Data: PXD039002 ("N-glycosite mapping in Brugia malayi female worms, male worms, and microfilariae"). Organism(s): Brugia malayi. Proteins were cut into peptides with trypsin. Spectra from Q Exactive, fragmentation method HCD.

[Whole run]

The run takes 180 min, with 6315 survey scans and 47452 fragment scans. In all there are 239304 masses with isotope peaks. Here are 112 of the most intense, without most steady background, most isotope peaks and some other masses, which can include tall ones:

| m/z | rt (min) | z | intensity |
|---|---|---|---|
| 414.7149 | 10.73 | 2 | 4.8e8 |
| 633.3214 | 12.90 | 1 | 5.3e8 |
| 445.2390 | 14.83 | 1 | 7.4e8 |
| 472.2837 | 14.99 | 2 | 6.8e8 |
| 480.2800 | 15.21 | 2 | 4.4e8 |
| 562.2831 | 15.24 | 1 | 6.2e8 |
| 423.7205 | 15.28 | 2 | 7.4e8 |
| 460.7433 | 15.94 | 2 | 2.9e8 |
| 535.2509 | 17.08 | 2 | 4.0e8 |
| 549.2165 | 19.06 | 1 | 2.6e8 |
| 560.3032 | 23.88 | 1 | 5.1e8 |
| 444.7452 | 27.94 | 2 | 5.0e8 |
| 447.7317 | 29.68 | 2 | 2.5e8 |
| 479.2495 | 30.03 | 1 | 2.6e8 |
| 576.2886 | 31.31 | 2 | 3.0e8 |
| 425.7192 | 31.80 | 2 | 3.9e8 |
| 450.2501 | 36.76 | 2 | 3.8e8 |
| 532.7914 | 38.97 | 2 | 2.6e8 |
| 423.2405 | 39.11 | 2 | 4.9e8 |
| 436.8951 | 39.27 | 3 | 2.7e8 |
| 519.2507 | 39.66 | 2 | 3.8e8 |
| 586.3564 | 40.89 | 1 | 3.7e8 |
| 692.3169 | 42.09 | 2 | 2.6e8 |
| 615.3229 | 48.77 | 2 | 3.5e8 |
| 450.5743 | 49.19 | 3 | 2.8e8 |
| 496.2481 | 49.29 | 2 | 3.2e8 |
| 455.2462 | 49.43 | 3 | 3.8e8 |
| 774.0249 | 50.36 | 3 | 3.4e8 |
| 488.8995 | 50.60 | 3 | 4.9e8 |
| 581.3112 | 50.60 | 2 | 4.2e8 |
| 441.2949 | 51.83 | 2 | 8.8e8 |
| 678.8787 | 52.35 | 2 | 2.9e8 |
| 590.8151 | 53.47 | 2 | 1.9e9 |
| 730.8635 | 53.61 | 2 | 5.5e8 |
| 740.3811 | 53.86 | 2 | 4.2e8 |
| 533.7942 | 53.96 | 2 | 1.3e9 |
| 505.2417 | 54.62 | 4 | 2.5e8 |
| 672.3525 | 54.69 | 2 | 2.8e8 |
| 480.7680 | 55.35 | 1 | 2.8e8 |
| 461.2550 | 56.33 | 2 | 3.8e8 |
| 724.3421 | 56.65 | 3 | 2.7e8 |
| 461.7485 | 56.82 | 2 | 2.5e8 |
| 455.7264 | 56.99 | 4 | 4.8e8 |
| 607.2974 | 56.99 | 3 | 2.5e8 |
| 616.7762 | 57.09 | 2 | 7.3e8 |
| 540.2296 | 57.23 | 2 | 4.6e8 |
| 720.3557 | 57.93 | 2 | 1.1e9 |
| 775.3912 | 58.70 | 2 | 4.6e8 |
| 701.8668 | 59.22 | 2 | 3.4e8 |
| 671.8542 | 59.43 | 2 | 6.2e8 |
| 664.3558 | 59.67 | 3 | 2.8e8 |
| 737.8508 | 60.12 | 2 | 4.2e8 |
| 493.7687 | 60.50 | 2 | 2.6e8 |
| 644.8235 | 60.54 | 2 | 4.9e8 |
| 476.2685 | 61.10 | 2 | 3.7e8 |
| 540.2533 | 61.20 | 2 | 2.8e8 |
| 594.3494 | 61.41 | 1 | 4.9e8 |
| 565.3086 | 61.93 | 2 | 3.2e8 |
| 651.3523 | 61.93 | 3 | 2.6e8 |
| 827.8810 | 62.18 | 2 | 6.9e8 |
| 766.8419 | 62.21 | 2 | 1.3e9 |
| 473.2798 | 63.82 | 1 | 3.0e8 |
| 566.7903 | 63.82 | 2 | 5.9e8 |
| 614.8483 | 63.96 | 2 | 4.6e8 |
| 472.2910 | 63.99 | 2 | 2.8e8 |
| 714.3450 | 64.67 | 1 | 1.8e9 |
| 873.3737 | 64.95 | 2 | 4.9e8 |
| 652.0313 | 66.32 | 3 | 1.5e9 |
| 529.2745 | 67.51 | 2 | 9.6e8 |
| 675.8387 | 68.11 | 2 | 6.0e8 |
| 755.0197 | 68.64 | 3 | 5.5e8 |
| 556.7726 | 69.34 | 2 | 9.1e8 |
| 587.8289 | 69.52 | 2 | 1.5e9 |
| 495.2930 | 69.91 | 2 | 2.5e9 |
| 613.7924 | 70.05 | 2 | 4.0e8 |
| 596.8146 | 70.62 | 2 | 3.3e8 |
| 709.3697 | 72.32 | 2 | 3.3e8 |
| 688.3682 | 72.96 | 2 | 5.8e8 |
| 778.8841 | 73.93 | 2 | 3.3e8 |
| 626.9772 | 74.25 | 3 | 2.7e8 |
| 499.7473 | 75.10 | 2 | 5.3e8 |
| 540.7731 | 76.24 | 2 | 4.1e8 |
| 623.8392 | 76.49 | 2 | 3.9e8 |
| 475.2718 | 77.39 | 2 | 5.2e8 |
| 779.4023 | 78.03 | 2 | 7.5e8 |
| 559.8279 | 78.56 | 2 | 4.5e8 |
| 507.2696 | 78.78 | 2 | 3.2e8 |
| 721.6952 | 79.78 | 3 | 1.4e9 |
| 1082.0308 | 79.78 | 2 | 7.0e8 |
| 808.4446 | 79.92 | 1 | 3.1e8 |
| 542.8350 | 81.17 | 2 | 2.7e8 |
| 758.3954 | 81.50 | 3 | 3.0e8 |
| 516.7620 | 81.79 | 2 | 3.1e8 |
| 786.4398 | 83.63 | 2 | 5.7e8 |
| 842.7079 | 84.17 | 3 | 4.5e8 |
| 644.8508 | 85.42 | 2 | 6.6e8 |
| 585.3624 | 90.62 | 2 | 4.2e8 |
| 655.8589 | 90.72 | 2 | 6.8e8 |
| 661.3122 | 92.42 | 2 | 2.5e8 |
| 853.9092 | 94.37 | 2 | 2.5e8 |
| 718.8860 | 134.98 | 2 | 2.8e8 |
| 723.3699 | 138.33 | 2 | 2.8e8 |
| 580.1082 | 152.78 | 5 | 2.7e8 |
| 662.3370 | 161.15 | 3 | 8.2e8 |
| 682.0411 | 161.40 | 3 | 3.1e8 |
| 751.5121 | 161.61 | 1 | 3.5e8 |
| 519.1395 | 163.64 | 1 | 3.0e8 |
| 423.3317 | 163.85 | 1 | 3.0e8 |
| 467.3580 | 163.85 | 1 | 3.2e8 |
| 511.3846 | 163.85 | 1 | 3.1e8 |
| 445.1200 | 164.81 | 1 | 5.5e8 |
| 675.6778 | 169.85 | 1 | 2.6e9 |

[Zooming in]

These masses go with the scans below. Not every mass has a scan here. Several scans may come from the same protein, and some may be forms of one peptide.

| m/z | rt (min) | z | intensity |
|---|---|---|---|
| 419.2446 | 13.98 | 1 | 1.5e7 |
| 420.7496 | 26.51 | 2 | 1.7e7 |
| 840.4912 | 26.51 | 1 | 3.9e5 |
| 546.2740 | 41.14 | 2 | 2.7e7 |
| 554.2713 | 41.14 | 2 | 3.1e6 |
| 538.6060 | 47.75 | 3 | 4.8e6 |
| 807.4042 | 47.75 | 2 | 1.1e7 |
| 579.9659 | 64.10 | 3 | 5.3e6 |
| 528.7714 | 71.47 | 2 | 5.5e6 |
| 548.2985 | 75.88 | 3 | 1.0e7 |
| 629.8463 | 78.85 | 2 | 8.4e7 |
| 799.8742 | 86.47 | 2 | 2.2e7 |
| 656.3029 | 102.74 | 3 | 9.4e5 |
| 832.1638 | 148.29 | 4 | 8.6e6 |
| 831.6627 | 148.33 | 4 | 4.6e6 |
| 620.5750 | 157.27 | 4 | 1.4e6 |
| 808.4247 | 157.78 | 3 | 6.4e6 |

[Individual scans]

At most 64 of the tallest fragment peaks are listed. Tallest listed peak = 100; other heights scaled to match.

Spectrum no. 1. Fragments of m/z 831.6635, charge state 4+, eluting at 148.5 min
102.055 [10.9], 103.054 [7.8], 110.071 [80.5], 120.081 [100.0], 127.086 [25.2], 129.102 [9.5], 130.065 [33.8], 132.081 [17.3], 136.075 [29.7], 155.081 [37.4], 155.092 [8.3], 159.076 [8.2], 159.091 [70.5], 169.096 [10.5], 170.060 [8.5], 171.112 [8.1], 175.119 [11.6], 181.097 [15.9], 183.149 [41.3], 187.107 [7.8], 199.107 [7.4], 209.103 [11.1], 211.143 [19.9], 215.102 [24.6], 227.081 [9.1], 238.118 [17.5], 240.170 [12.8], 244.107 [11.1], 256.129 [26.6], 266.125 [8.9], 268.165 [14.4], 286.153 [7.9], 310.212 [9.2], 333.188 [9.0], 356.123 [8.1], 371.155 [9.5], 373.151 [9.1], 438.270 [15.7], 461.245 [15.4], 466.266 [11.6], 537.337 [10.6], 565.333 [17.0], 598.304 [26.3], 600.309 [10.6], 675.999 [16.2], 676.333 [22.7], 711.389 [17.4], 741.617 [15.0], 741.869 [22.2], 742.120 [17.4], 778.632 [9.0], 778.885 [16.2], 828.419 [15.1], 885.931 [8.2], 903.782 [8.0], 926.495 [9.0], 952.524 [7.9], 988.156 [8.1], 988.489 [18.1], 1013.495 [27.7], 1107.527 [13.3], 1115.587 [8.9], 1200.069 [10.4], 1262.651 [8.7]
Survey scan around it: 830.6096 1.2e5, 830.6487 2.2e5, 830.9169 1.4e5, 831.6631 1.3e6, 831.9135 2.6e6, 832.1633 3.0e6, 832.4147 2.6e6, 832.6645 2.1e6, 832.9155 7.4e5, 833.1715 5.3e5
Assigned peaks:
175.119: y1
333.188: y3
461.245: y4
598.304: y5
711.389: y6
952.524: y8
1115.587: y9
1262.651: y10
828.419: y14++
885.931: y15++
1013.495: y18++
675.999: y18+++
988.156: y27+++
215.102: b2
926.495: b9
187.107: a2
127.086: internal-GP-CO
155.081: internal-GP
159.076: internal-TG
171.112: internal-PT-CO
181.097: internal-PT-H2O
183.149: internal-PI-CO
199.107: internal-PT
209.103: internal-HA
211.143: internal-PI
238.118: internal-PTG-H2O
244.107: internal-WG
256.129: internal-PTG
266.125: internal-QH
268.165: internal-GPI
286.153: internal-VW
310.212: internal-PIV
371.155: internal-PGTN(+0.98)
373.151: internal-WGE
466.266: internal-PTGPI
565.333: internal-PTGPIV
102.055: Imm-E
110.071: Imm-H
120.081: Imm-F
136.075: Imm-Y
159.091: Imm-W
676.333: y18+++ iso1
988.489: y27+++ iso1
Proposed sequence: VDFPTGPIVWGEPGTN(+0.98)GQHAFYQLLHQGTR
Match confidence: probable
Could also be: none

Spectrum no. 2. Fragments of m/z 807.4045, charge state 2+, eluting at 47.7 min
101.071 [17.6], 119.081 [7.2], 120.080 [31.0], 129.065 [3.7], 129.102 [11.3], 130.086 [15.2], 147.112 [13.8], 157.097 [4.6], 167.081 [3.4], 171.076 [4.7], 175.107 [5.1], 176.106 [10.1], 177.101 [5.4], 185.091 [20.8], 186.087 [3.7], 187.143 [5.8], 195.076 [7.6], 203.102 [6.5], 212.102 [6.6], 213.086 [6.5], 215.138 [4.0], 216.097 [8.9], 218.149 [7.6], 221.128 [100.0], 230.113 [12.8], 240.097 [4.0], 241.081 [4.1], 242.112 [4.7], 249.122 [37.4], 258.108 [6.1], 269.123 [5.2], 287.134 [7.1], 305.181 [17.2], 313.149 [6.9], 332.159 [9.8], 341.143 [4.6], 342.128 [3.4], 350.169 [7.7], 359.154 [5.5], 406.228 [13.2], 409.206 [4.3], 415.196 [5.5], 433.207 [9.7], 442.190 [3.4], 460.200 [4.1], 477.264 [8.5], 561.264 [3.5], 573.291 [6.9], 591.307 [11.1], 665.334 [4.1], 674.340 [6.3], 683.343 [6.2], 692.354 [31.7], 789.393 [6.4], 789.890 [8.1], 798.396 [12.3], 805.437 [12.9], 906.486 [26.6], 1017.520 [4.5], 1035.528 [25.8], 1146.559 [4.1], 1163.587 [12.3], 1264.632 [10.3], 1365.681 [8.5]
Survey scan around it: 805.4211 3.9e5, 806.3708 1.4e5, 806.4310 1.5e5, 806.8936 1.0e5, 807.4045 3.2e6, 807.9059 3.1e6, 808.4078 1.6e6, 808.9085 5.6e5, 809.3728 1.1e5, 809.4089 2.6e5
Assigned peaks:
147.112: y1
218.149: y2
305.181: y3
406.228: y4
477.264: y5
591.307: y6
692.354: y7
805.437: y8
906.486: y9
1035.528: y10
1163.587: y11
1264.632: y12
1365.681: y13
683.343: y13++
249.122: b2
350.169: b3
129.102: y1-H2O
130.086: y1-NH3
573.291: y6-H2O
674.340: y7-H2O
1017.520: y10-H2O
1146.559: y11-NH3
332.159: b3-H2O
433.207: b4-H2O
561.264: b5-H2O
221.128: a2
798.396: precursor-H2O++
175.107: internal-TT-CO
185.091: internal-TT-H2O
186.087: internal-NA
187.143: internal-TI-CO
203.102: internal-TT
212.102: internal-TQ-H2O
215.138: internal-TI
216.097: internal-TN
230.113: internal-TQ
240.097: internal-QE-H2O
258.108: internal-QE
269.123: internal-TNA-H2O
287.134: internal-TNA
341.143: internal-TQE-H2O
359.154: internal-TQE
460.200: internal-TTQE
101.071: Imm-Q
120.080: Imm-F
Proposed sequence: TFTTQETITNATSAK
Match confidence: confident
Could also be: none

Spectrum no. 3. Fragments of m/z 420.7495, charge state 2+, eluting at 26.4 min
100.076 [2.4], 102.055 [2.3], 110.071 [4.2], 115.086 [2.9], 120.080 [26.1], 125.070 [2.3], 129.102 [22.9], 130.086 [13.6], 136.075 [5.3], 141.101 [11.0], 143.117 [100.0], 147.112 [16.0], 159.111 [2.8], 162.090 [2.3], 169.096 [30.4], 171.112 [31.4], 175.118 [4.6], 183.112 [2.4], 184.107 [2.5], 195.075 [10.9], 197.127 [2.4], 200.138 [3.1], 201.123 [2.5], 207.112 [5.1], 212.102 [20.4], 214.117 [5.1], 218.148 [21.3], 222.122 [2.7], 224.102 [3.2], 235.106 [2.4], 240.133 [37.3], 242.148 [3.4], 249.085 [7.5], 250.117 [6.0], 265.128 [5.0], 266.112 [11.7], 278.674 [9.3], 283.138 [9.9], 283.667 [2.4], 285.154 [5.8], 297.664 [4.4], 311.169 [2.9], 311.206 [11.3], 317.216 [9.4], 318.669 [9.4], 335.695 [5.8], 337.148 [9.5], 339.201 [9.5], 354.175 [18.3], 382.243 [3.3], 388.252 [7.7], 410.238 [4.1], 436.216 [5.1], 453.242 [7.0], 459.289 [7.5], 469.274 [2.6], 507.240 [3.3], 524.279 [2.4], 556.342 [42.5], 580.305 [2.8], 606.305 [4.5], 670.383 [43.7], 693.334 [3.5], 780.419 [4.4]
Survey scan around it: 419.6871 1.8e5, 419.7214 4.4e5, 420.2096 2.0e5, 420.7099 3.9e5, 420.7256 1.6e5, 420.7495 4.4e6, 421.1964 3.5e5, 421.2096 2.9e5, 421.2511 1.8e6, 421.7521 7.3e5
Assigned peaks:
147.112: y1
218.148: y2
317.216: y3
388.252: y4
459.289: y5
556.342: y6
278.674: y6++
670.383: y7
335.695: y7++
171.112: b2
285.154: b3
453.242: b5
524.279: b6
129.102: y1-H2O
130.086: y1-NH3
200.138: y2-H2O
201.123: y2-NH3
436.216: b5-NH3
143.117: a2
141.101: internal-PA-CO
169.096: internal-PA
184.107: internal-NP-CO
212.102: internal-NP
214.117: internal-VN
240.133: internal-PAA
242.148: internal-AAV
283.138: internal-NPA
311.169: internal-VNP
339.201: internal-PAAV
354.175: internal-NPAA
410.238: internal-PAAVA
Proposed sequence: AVNPAAVAK
Match confidence: confident
Could also be: none

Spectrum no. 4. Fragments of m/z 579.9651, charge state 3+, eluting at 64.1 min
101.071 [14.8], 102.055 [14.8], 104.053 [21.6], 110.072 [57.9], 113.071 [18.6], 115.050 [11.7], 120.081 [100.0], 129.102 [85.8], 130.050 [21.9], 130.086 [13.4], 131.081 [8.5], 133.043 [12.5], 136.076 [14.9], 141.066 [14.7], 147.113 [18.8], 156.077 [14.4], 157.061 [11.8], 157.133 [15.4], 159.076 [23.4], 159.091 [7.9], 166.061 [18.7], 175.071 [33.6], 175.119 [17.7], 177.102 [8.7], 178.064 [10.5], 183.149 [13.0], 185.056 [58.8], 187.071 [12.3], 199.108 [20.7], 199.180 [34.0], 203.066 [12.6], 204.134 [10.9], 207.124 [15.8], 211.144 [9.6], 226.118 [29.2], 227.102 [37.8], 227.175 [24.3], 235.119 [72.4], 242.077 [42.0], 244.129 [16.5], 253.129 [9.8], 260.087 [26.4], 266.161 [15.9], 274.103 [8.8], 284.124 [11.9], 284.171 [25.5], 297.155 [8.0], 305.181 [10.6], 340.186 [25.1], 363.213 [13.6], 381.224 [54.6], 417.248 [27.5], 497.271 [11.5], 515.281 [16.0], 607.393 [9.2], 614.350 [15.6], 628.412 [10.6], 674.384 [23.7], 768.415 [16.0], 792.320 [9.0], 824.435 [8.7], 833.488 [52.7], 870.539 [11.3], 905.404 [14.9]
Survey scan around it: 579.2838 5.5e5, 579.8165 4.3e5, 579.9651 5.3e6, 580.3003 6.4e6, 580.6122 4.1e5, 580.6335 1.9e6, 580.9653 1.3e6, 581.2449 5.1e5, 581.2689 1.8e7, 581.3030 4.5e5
Assigned peaks:
147.113: y1
284.171: y2
381.224: y3
607.393: y5
833.488: y7
417.248: y7++
674.384: y12++
768.415: y14++
203.066: b2
260.087: b3
792.320: b8
905.404: b9
129.102: y1-H2O
130.086: y1-NH3
266.161: y2-H2O
363.213: y3-H2O
185.056: b2-H2O
242.077: b3-H2O
175.071: a2
274.103: internal-SAD
340.186: internal-IPE
102.055: Imm-E
104.053: Imm-M
110.072: Imm-H
Proposed sequence: DSGMSADKIPEILPHK
Match confidence: confident
Could also be: none

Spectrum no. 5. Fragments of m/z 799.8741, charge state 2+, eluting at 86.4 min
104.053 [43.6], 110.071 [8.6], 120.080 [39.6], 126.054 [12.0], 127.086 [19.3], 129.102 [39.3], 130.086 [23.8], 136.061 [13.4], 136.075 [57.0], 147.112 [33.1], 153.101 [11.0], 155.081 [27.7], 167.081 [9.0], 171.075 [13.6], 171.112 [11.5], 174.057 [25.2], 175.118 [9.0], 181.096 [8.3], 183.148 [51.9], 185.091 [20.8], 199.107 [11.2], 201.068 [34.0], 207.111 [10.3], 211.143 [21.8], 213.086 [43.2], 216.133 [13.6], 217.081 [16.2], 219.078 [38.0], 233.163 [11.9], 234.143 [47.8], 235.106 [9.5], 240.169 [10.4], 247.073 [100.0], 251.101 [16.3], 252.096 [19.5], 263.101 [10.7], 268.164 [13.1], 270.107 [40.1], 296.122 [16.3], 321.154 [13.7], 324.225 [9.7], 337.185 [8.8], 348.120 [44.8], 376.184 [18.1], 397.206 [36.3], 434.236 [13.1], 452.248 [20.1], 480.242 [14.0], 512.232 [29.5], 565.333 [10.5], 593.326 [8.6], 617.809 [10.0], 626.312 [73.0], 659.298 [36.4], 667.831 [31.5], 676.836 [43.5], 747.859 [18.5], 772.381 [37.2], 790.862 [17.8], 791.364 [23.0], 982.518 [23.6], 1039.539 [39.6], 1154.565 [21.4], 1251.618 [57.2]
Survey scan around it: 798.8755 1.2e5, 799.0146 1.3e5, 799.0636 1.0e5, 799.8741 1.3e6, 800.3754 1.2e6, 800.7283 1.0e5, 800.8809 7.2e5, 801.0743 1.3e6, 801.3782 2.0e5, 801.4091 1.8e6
Assigned peaks:
147.112: y1
234.143: y2
397.206: y3
512.232: y4
659.298: y5
772.381: y6
982.518: y8
1039.539: y9
1154.565: y10
1251.618: y11
626.312: y11++
676.836: y12++
247.073: b2
348.120: b3
129.102: y1-H2O
130.086: y1-NH3
216.133: y2-H2O
667.831: y12-H2O++
219.078: a2
790.862: precursor-H2O++
127.086: internal-GP-CO
155.081: internal-GP
171.112: internal-TP-CO
181.096: internal-TP-H2O
183.148: internal-PI-CO
185.091: internal-PD-CO
199.107: internal-TP
211.143: internal-PI
213.086: internal-PD
217.081: internal-DT
235.106: internal-FD-CO
251.101: internal-YS
263.101: internal-FD
268.164: internal-GPI
270.107: internal-PDG
324.225: internal-PIL
376.184: internal-LFD
480.242: internal-PDGPI
593.326: internal-PDGPIL
104.053: Imm-M
120.080: Imm-F
136.075: Imm-Y
791.364: precursor-H2O++ iso1
Proposed sequence: MDTPDGPILFDYSK
Match confidence: confident
Could also be: none

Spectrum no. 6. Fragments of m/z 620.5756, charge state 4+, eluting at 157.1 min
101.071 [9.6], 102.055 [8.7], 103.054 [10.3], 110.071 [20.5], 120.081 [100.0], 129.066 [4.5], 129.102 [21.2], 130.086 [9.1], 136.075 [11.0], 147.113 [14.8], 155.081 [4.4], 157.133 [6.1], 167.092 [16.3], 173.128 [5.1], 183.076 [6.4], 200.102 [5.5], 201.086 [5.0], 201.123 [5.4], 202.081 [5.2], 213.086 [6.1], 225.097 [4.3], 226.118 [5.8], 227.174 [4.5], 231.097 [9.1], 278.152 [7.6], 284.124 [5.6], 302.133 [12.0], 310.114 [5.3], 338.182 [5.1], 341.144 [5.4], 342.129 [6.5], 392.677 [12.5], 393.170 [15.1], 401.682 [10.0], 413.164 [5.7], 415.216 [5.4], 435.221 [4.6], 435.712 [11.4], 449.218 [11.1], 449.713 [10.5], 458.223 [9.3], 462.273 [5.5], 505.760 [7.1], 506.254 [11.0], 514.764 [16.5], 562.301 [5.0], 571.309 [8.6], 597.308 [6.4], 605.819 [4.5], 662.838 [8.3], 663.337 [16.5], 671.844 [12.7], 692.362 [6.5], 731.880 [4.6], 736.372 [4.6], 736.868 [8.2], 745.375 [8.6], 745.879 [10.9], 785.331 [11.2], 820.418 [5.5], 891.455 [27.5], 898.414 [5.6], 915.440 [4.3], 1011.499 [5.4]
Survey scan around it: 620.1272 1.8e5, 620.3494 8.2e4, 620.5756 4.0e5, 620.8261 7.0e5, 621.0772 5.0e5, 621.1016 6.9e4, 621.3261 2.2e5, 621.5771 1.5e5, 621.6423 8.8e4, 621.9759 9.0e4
Assigned peaks:
147.113: y1
278.152: y2
462.273: y4
692.362: y6
820.418: y7
891.455: y8
401.682: b6++
915.440: b7
458.223: b7++
514.764: b8++
571.309: b9++
671.844: b11++
745.375: b12++
129.102: y1-H2O
130.086: y1-NH3
225.097: b2-H2O
338.182: b3-H2O
785.331: b6-NH3
392.677: b6-H2O++
393.170: b6-NH3++
898.414: b7-NH3
449.218: b7-H2O++
449.713: b7-NH3++
1011.499: b8-NH3
505.760: b8-H2O++
506.254: b8-NH3++
562.301: b9-H2O++
605.819: b10-H2O++
662.838: b11-H2O++
663.337: b11-NH3++
736.372: b12-H2O++
736.868: b12-NH3++
101.071: a1
173.128: internal-LS-CO
183.076: internal-EA-H2O
200.102: internal-AQ
201.086: internal-EA
201.123: internal-LS
202.081: internal-SN
213.086: internal-TE-H2O
227.174: internal-IL
231.097: internal-TE
284.124: internal-TEA-H2O
302.133: internal-TEA
310.114: internal-H(+57.02)D
415.216: internal-TEAL
102.055: Imm-E
110.071: Imm-H
120.081: Imm-F
745.879: b12++ iso1
Proposed sequence: QNLHH(+57.02)DILLSNFVAQTEALMK
Match confidence: unlikely
Could also be: QNLH(+57.02)HDILLSNFVAQTEALMK [unlikely]

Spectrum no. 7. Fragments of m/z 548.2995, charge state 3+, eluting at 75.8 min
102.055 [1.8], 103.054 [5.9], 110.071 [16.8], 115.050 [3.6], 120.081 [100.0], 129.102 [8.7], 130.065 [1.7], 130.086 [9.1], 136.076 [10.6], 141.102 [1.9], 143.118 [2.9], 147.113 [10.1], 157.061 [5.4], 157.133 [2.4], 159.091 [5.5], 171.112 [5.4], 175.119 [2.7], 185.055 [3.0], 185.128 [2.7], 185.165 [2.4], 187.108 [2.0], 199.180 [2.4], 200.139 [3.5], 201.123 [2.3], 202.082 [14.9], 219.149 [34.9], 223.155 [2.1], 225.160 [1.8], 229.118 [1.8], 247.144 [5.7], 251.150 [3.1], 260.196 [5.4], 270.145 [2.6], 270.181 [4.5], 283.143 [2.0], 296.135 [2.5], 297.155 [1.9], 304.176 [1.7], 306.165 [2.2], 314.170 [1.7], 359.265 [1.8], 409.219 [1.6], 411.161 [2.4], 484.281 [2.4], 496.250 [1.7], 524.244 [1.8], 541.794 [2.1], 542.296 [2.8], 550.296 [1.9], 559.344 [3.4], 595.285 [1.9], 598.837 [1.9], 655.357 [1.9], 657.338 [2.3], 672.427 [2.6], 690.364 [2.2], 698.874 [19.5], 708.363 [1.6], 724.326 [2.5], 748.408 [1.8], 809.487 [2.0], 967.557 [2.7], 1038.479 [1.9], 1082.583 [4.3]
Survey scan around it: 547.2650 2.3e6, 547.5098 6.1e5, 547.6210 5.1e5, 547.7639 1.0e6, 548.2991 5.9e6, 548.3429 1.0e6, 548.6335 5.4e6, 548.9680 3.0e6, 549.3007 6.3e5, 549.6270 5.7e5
Assigned peaks:
147.113: y1
260.196: y2
359.265: y3
559.344: y5
672.427: y6
809.487: y7
967.557: y9
484.281: y9++
1082.583: y10
541.794: y10++
655.357: y12++
698.874: y13++
748.408: y14++
247.144: b2
129.102: y1-H2O
130.086: y1-NH3
690.364: y13-NH3++
219.149: a2
542.296: precursor-H2O+++
157.133: internal-LA-CO
185.128: internal-LA
187.108: internal-VS
201.123: internal-ID-CO
202.082: internal-SN
223.155: internal-HL-CO
229.118: internal-ID
251.150: internal-HL
296.135: internal-GTH
314.170: internal-LAE
409.219: internal-GTHL
411.161: internal-DGTH
102.055: Imm-E
110.071: Imm-H
120.081: Imm-F
Proposed sequence: FVSNIDGTHLAEVLK
Match confidence: confident
Could also be: none

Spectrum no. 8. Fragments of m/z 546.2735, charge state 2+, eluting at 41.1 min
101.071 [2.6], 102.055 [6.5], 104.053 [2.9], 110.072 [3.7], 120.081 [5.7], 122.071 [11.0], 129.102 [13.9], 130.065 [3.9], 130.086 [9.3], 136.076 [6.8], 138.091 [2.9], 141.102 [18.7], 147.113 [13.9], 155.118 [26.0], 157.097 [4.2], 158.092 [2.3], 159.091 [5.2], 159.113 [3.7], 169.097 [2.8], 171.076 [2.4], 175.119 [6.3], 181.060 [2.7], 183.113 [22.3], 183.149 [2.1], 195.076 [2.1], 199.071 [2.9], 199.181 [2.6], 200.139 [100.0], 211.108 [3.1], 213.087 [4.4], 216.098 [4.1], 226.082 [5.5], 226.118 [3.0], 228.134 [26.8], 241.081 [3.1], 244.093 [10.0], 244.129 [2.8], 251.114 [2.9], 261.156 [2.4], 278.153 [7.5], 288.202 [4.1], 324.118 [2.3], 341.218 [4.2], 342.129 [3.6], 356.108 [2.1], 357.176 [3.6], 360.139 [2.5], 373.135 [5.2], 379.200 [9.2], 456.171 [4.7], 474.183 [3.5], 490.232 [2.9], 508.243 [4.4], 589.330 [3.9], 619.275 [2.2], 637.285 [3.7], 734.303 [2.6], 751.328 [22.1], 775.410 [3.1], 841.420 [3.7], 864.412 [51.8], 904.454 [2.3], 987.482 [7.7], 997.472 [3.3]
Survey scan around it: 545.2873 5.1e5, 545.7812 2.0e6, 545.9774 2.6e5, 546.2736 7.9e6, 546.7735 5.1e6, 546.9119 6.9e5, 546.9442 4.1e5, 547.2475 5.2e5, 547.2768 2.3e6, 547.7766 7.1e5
Assigned peaks:
147.113: y1
278.153: y2
379.200: y3
508.243: y4
637.285: y5
751.328: y6
864.412: y7
228.134: b2
341.218: b3
129.102: y1-H2O
130.086: y1-NH3
490.232: y4-H2O
619.275: y5-H2O
734.303: y6-NH3
211.108: b2-NH3
200.139: a2
216.098: internal-NE-CO
226.082: internal-NE-H2O
244.093: internal-NE
342.129: internal-EET-H2O
357.176: internal-INE
360.139: internal-EET
373.135: internal-NEE
474.183: internal-NEET
102.055: Imm-E
104.053: Imm-M
Proposed sequence: NIINEETMK
Match confidence: confident
Could also be: none

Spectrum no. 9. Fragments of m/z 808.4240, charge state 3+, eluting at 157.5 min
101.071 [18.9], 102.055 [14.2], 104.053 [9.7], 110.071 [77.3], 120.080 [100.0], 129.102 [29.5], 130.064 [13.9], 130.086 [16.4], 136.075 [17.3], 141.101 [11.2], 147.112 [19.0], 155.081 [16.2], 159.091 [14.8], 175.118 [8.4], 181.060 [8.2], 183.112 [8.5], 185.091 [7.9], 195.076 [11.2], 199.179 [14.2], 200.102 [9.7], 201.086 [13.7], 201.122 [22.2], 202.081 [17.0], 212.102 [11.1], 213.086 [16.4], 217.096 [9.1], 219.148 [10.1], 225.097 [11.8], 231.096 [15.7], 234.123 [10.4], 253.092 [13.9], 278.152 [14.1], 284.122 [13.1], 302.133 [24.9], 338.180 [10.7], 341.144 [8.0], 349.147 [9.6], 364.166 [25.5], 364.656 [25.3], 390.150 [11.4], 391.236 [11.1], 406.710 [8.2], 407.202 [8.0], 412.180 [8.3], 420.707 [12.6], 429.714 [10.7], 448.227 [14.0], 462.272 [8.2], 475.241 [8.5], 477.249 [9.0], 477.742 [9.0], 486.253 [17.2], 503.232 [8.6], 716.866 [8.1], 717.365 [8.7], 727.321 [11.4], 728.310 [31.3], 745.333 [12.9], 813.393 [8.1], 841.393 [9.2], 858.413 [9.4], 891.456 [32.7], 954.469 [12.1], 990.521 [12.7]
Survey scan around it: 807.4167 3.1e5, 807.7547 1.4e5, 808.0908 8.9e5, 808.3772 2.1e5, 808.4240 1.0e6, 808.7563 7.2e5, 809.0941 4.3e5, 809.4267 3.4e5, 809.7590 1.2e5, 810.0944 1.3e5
Assigned peaks:
147.112: y1
278.152: y2
391.236: y3
462.272: y4
891.456: y8
990.521: y9
745.333: b6
858.413: b7
429.714: b7++
486.253: b8++
716.866: b12++
129.102: y1-H2O
130.086: y1-NH3
225.097: b2-H2O
338.180: b3-H2O
475.241: b4-H2O
727.321: b6-H2O
728.310: b6-NH3
364.166: b6-H2O++
364.656: b6-NH3++
841.393: b7-NH3
420.707: b7-H2O++
954.469: b8-NH3
477.249: b8-H2O++
477.742: b8-NH3++
101.071: a1
183.112: internal-LS-H2O
200.102: internal-AQ
201.086: internal-EA
201.122: internal-LS
202.081: internal-SN
213.086: internal-TE-H2O
231.096: internal-TE
253.092: internal-HD
284.122: internal-TEA-H2O
302.133: internal-TEA
349.147: internal-SNF
390.150: internal-HHD
503.232: internal-LHHD
102.055: Imm-E
104.053: Imm-M
110.071: Imm-H
120.080: Imm-F
717.365: b12++ iso1
Proposed sequence: QNLHHDILLSNFVAQTEALMK picked at isotope +1
Match confidence: probable
Could also be: none

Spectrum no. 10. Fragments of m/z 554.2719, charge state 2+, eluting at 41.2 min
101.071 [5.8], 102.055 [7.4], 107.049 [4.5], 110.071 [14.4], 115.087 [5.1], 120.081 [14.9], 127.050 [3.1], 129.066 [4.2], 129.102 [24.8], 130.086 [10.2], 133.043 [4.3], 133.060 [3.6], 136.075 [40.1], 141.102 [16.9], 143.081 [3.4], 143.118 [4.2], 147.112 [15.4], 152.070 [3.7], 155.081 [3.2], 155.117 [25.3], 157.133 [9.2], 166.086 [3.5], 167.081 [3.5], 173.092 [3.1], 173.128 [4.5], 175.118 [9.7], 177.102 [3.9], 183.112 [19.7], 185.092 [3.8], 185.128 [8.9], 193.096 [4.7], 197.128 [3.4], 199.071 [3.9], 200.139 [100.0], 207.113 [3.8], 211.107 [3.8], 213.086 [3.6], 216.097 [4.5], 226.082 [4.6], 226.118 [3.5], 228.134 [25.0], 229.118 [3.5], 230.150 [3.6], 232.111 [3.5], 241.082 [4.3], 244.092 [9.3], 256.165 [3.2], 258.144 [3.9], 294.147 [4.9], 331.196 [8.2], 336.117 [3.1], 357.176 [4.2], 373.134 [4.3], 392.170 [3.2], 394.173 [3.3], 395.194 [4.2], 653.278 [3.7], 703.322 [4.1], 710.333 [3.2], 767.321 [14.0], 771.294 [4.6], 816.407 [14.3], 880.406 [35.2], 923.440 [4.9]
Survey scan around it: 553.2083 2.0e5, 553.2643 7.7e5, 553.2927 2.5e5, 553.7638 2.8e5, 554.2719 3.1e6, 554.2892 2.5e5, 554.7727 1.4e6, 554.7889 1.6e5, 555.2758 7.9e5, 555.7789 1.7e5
Against scan 8, this peptide measures about 16.00 Da heavier. Shared peaks include that scan's b2 and y1. Shifted by that mass: that scan's y2 to 294.147, y3 to 395.194, y5 to 653.278, y6 to 767.321, y7 to 880.406.
Assigned peaks:
147.112: y1
294.147: y2
395.194: y3
653.278: y5
767.321: y6
880.406: y7
228.134: b2
129.102: y1-H2O
130.086: y1-NH3
230.150: y2-CH4SO
331.196: y3-CH4SO
703.322: y6-CH4SO
816.407: y7-CH4SO
211.107: b2-NH3
200.139: a2
357.176: internal-INE
373.134: internal-NEE
102.055: Imm-E
Proposed sequence: NIINEETM(+15.99)K
Match confidence: confident
Could also be: none

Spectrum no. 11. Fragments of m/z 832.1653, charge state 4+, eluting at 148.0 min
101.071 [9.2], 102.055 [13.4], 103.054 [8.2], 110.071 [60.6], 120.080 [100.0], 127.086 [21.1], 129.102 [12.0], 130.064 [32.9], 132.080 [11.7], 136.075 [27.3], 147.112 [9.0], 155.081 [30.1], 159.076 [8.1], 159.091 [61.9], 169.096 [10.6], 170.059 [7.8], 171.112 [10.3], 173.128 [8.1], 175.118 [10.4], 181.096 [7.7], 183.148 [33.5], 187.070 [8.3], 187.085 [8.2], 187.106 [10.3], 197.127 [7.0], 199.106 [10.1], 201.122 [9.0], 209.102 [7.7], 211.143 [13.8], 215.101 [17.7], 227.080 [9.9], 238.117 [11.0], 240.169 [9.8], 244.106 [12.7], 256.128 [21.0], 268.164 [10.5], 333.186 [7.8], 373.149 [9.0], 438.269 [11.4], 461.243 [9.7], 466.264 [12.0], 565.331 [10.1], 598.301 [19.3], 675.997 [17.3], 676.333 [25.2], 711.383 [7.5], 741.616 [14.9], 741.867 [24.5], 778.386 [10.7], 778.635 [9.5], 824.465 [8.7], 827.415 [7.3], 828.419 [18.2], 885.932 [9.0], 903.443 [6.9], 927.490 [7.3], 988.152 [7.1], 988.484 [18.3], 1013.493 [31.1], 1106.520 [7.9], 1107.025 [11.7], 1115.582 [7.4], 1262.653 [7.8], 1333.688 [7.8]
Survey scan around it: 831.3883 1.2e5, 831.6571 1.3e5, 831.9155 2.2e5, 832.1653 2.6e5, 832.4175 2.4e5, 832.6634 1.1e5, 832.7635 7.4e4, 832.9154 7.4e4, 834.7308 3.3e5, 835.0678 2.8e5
Assigned peaks:
175.118: y1
333.186: y3
461.243: y4
598.301: y5
711.383: y6
824.465: y7
1115.582: y9
1262.653: y10
1333.688: y11
828.419: y14++
885.932: y15++
1013.493: y18++
675.997: y18+++
1106.520: y20++
988.152: y27+++
215.101: b2
827.415: b8
187.106: a2
127.086: internal-GP-CO
155.081: internal-GP
159.076: internal-TG
171.112: internal-PT-CO
181.096: internal-PT-H2O
183.148: internal-PI-CO
187.070: internal-GE
199.106: internal-PT
209.102: internal-HA
211.143: internal-PI
238.117: internal-PTG-H2O
244.106: internal-WG
256.128: internal-PTG
268.164: internal-GPI
373.149: internal-WGE
466.264: internal-PTGPI
565.331: internal-PTGPIV
101.071: Imm-Q
102.055: Imm-E
110.071: Imm-H
120.080: Imm-F
136.075: Imm-Y
159.091: Imm-W
676.333: y18+++ iso1
988.484: y27+++ iso1
1107.025: y20++ iso1
Proposed sequence: VDFPTGPIVWGEPGTN(+0.98)GQHAFYQLLHQGTR picked at isotope +2
Match confidence: probable
Could also be: none

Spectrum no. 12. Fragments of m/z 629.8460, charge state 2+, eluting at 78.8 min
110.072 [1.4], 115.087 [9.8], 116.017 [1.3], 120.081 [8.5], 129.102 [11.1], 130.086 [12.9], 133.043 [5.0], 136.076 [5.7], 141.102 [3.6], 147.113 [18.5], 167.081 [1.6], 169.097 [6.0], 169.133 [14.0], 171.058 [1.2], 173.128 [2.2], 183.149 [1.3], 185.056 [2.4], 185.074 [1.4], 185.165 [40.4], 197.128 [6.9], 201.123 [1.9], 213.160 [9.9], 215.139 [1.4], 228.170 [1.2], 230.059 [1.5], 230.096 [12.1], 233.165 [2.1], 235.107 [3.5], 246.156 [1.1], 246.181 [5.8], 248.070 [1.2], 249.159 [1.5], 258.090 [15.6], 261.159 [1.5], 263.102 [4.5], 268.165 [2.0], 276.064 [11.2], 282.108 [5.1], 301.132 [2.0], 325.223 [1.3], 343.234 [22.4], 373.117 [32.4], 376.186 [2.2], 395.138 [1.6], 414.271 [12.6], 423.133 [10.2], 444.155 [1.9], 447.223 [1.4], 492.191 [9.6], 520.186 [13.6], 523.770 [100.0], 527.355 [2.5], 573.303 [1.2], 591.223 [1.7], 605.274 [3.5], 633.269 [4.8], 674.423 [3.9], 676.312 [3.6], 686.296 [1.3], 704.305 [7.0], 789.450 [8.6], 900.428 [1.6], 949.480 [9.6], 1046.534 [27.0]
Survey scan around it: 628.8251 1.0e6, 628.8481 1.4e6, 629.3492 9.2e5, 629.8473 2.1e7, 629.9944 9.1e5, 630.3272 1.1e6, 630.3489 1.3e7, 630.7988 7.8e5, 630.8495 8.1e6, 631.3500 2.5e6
Assigned peaks:
147.113: y1
246.181: y2
343.234: y3
414.271: y4
527.355: y5
674.423: y6
789.450: y7
949.480: y8
1046.534: y9
523.770: y9++
573.303: y10++
213.160: b2
129.102: y1-H2O
130.086: y1-NH3
228.170: y2-H2O
325.223: y3-H2O
185.165: a2
141.102: internal-AP-CO
169.097: internal-AP
169.133: internal-VP-CO
197.128: internal-VP
230.096: internal-PC(+57.02)-CO
233.165: internal-FI-CO
235.107: internal-DF-CO
248.070: internal-C(+57.02)D-CO
258.090: internal-PC(+57.02)
261.159: internal-FI
263.102: internal-DF
268.165: internal-APV
276.064: internal-C(+57.02)D
373.117: internal-PC(+57.02)D
376.186: internal-DFI
423.133: internal-C(+57.02)DF
447.223: internal-DFIA
520.186: internal-PC(+57.02)DF
633.269: internal-PC(+57.02)DFI
704.305: internal-PC(+57.02)DFIA
120.081: Imm-F
133.043: Imm-C(cam)
Proposed sequence: LVPC(+57.02)DFIAPVK
Match confidence: confident
Could also be: none

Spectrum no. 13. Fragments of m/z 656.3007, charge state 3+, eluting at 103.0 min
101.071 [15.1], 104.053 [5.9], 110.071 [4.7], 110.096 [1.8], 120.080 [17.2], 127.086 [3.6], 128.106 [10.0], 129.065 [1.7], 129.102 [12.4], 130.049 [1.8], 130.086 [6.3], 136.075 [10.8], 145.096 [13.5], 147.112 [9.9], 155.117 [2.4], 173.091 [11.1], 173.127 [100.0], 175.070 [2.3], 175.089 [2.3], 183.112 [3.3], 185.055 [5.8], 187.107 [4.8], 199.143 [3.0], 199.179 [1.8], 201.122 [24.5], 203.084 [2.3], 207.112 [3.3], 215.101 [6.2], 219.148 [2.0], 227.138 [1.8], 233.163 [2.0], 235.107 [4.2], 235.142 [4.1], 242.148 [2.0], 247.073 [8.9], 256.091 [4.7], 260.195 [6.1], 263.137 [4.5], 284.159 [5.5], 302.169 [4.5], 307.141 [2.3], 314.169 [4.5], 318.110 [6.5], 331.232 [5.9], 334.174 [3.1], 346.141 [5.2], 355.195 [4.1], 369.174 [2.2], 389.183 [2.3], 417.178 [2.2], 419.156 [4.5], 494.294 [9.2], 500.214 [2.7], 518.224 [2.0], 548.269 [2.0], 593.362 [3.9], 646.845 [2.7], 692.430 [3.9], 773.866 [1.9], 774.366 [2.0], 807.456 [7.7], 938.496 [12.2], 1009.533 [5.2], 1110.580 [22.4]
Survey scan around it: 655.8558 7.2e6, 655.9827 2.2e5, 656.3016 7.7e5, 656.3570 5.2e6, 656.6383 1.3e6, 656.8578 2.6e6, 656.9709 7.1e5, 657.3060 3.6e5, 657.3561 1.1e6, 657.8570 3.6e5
Assigned peaks:
147.112: y1
307.141: y2
773.866: y12++
129.102: y1-H2O
130.086: y1-NH3
419.156: y3-NH3
185.055: b2-H2O
256.091: b3-H2O
175.070: a2
101.071: Imm-Q
110.071: Imm-H
120.080: Imm-F
774.366: y12++ iso1
Proposed sequence: DSAFIQLQQHFESEC(+57.02)K
Match confidence: possible
Could also be: none
Likely interfering peptide: TVTAMDVVYALK [z=2] - b2 201.122, y2 260.195, b3 302.169, y3 331.232, y4 494.294, y5 593.362, y6 692.430, y7 807.456, y8 938.496, y9 1009.533, y10 1110.580

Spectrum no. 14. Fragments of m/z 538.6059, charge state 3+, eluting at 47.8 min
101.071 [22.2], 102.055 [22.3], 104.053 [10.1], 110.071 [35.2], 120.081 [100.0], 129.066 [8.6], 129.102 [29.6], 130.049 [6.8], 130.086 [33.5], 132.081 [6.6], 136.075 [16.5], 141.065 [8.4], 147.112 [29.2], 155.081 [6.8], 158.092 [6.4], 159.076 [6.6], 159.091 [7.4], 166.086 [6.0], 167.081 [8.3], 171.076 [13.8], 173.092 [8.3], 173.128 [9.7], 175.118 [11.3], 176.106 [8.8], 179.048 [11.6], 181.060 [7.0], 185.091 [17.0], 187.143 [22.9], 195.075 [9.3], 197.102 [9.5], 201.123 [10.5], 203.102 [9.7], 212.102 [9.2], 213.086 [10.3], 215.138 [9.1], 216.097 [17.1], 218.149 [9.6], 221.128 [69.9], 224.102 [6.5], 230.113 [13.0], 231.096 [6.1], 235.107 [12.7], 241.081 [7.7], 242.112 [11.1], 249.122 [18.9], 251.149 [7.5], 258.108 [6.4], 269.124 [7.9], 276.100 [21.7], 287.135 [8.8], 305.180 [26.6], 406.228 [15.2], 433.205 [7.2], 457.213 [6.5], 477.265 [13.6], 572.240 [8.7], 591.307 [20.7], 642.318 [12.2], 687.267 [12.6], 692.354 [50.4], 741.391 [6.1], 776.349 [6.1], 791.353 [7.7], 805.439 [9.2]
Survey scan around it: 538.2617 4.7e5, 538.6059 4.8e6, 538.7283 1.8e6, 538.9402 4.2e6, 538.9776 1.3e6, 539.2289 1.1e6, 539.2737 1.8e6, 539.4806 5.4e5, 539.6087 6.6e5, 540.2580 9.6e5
The same neutral mass as scan 2, at another charge and at about the same time. The peaks in common include that scan's y1, y2, y3, y4, y5, y6, y7 and y8.
Assigned peaks:
147.112: y1
218.149: y2
305.180: y3
406.228: y4
477.265: y5
591.307: y6
692.354: y7
805.439: y8
249.122: b2
129.102: y1-H2O
130.086: y1-NH3
201.123: y2-NH3
433.205: b4-H2O
791.353: b7-H2O
221.128: a2
141.065: internal-SA-H2O
155.081: internal-AT-H2O
159.076: internal-SA
173.092: internal-AT
185.091: internal-TT-H2O
187.143: internal-TI-CO
203.102: internal-TT
212.102: internal-TQ-H2O
213.086: internal-ET-H2O
215.138: internal-TI
216.097: internal-TN
230.113: internal-TQ
231.096: internal-ET
258.108: internal-QE
269.124: internal-TNA-H2O
287.135: internal-TNA
101.071: Imm-Q
102.055: Imm-E
120.081: Imm-F
Proposed sequence: TFTTQETITNATSAK
Match confidence: confident
Could also be: none

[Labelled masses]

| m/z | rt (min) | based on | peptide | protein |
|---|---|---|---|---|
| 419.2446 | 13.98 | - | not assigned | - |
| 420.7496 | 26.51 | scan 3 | AVNPAAVAK | bma-gpi-1 |
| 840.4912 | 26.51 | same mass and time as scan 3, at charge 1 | AVNPAAVAK | bma-gpi-1 |
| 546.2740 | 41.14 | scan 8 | NIINEETMK | bma-gpi-1 |
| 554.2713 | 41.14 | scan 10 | NIINEETM(+15.99)K | bma-gpi-1 |
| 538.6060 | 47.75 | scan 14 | TFTTQETITNATSAK | bma-gpi-1 |
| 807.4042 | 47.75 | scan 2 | TFTTQETITNATSAK | bma-gpi-1 |
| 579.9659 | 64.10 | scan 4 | DSGMSADKIPEILPHK | bma-gpi-1 |
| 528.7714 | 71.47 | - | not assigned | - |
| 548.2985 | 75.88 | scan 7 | FVSNIDGTHLAEVLK | bma-gpi-1 |
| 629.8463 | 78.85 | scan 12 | LVPC(+57.02)DFIAPVK | bma-gpi-1 |
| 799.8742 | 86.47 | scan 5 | MDTPDGPILFDYSK | bma-gpi-1 |
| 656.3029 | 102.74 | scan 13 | DSAFIQLQQHFESEC(+57.02)K (uncertain) | bma-gpi-1, if the peptide is right |
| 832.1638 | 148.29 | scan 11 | VDFPTGPIVWGEPGTN(+0.98)GQHAFYQLLHQGTR picked at isotope +2 | bma-gpi-1 |
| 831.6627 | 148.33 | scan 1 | VDFPTGPIVWGEPGTN(+0.98)GQHAFYQLLHQGTR | bma-gpi-1 |
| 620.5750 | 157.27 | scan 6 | QNLHH(+57.02)DILLSNFVAQTEALMK (only a guess) | bma-gpi-1, if the peptide is right |
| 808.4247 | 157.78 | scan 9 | QNLHHDILLSNFVAQTEALMK picked at isotope +1 | bma-gpi-1 |

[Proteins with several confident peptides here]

- Scans 1, 2, 3, 4, 5, 7, 8, 9, 10, 11, 12 and 14: 9 peptides of Glucose-6-phosphate isomerase (bma-gpi-1, A0A0I9NC48). These scans cover residues 415-437, 553-567, 582-596, 603-611, 741-781, 788-808 and 821-836 of its 927 residues. Scans 6 and 13 may belong here too.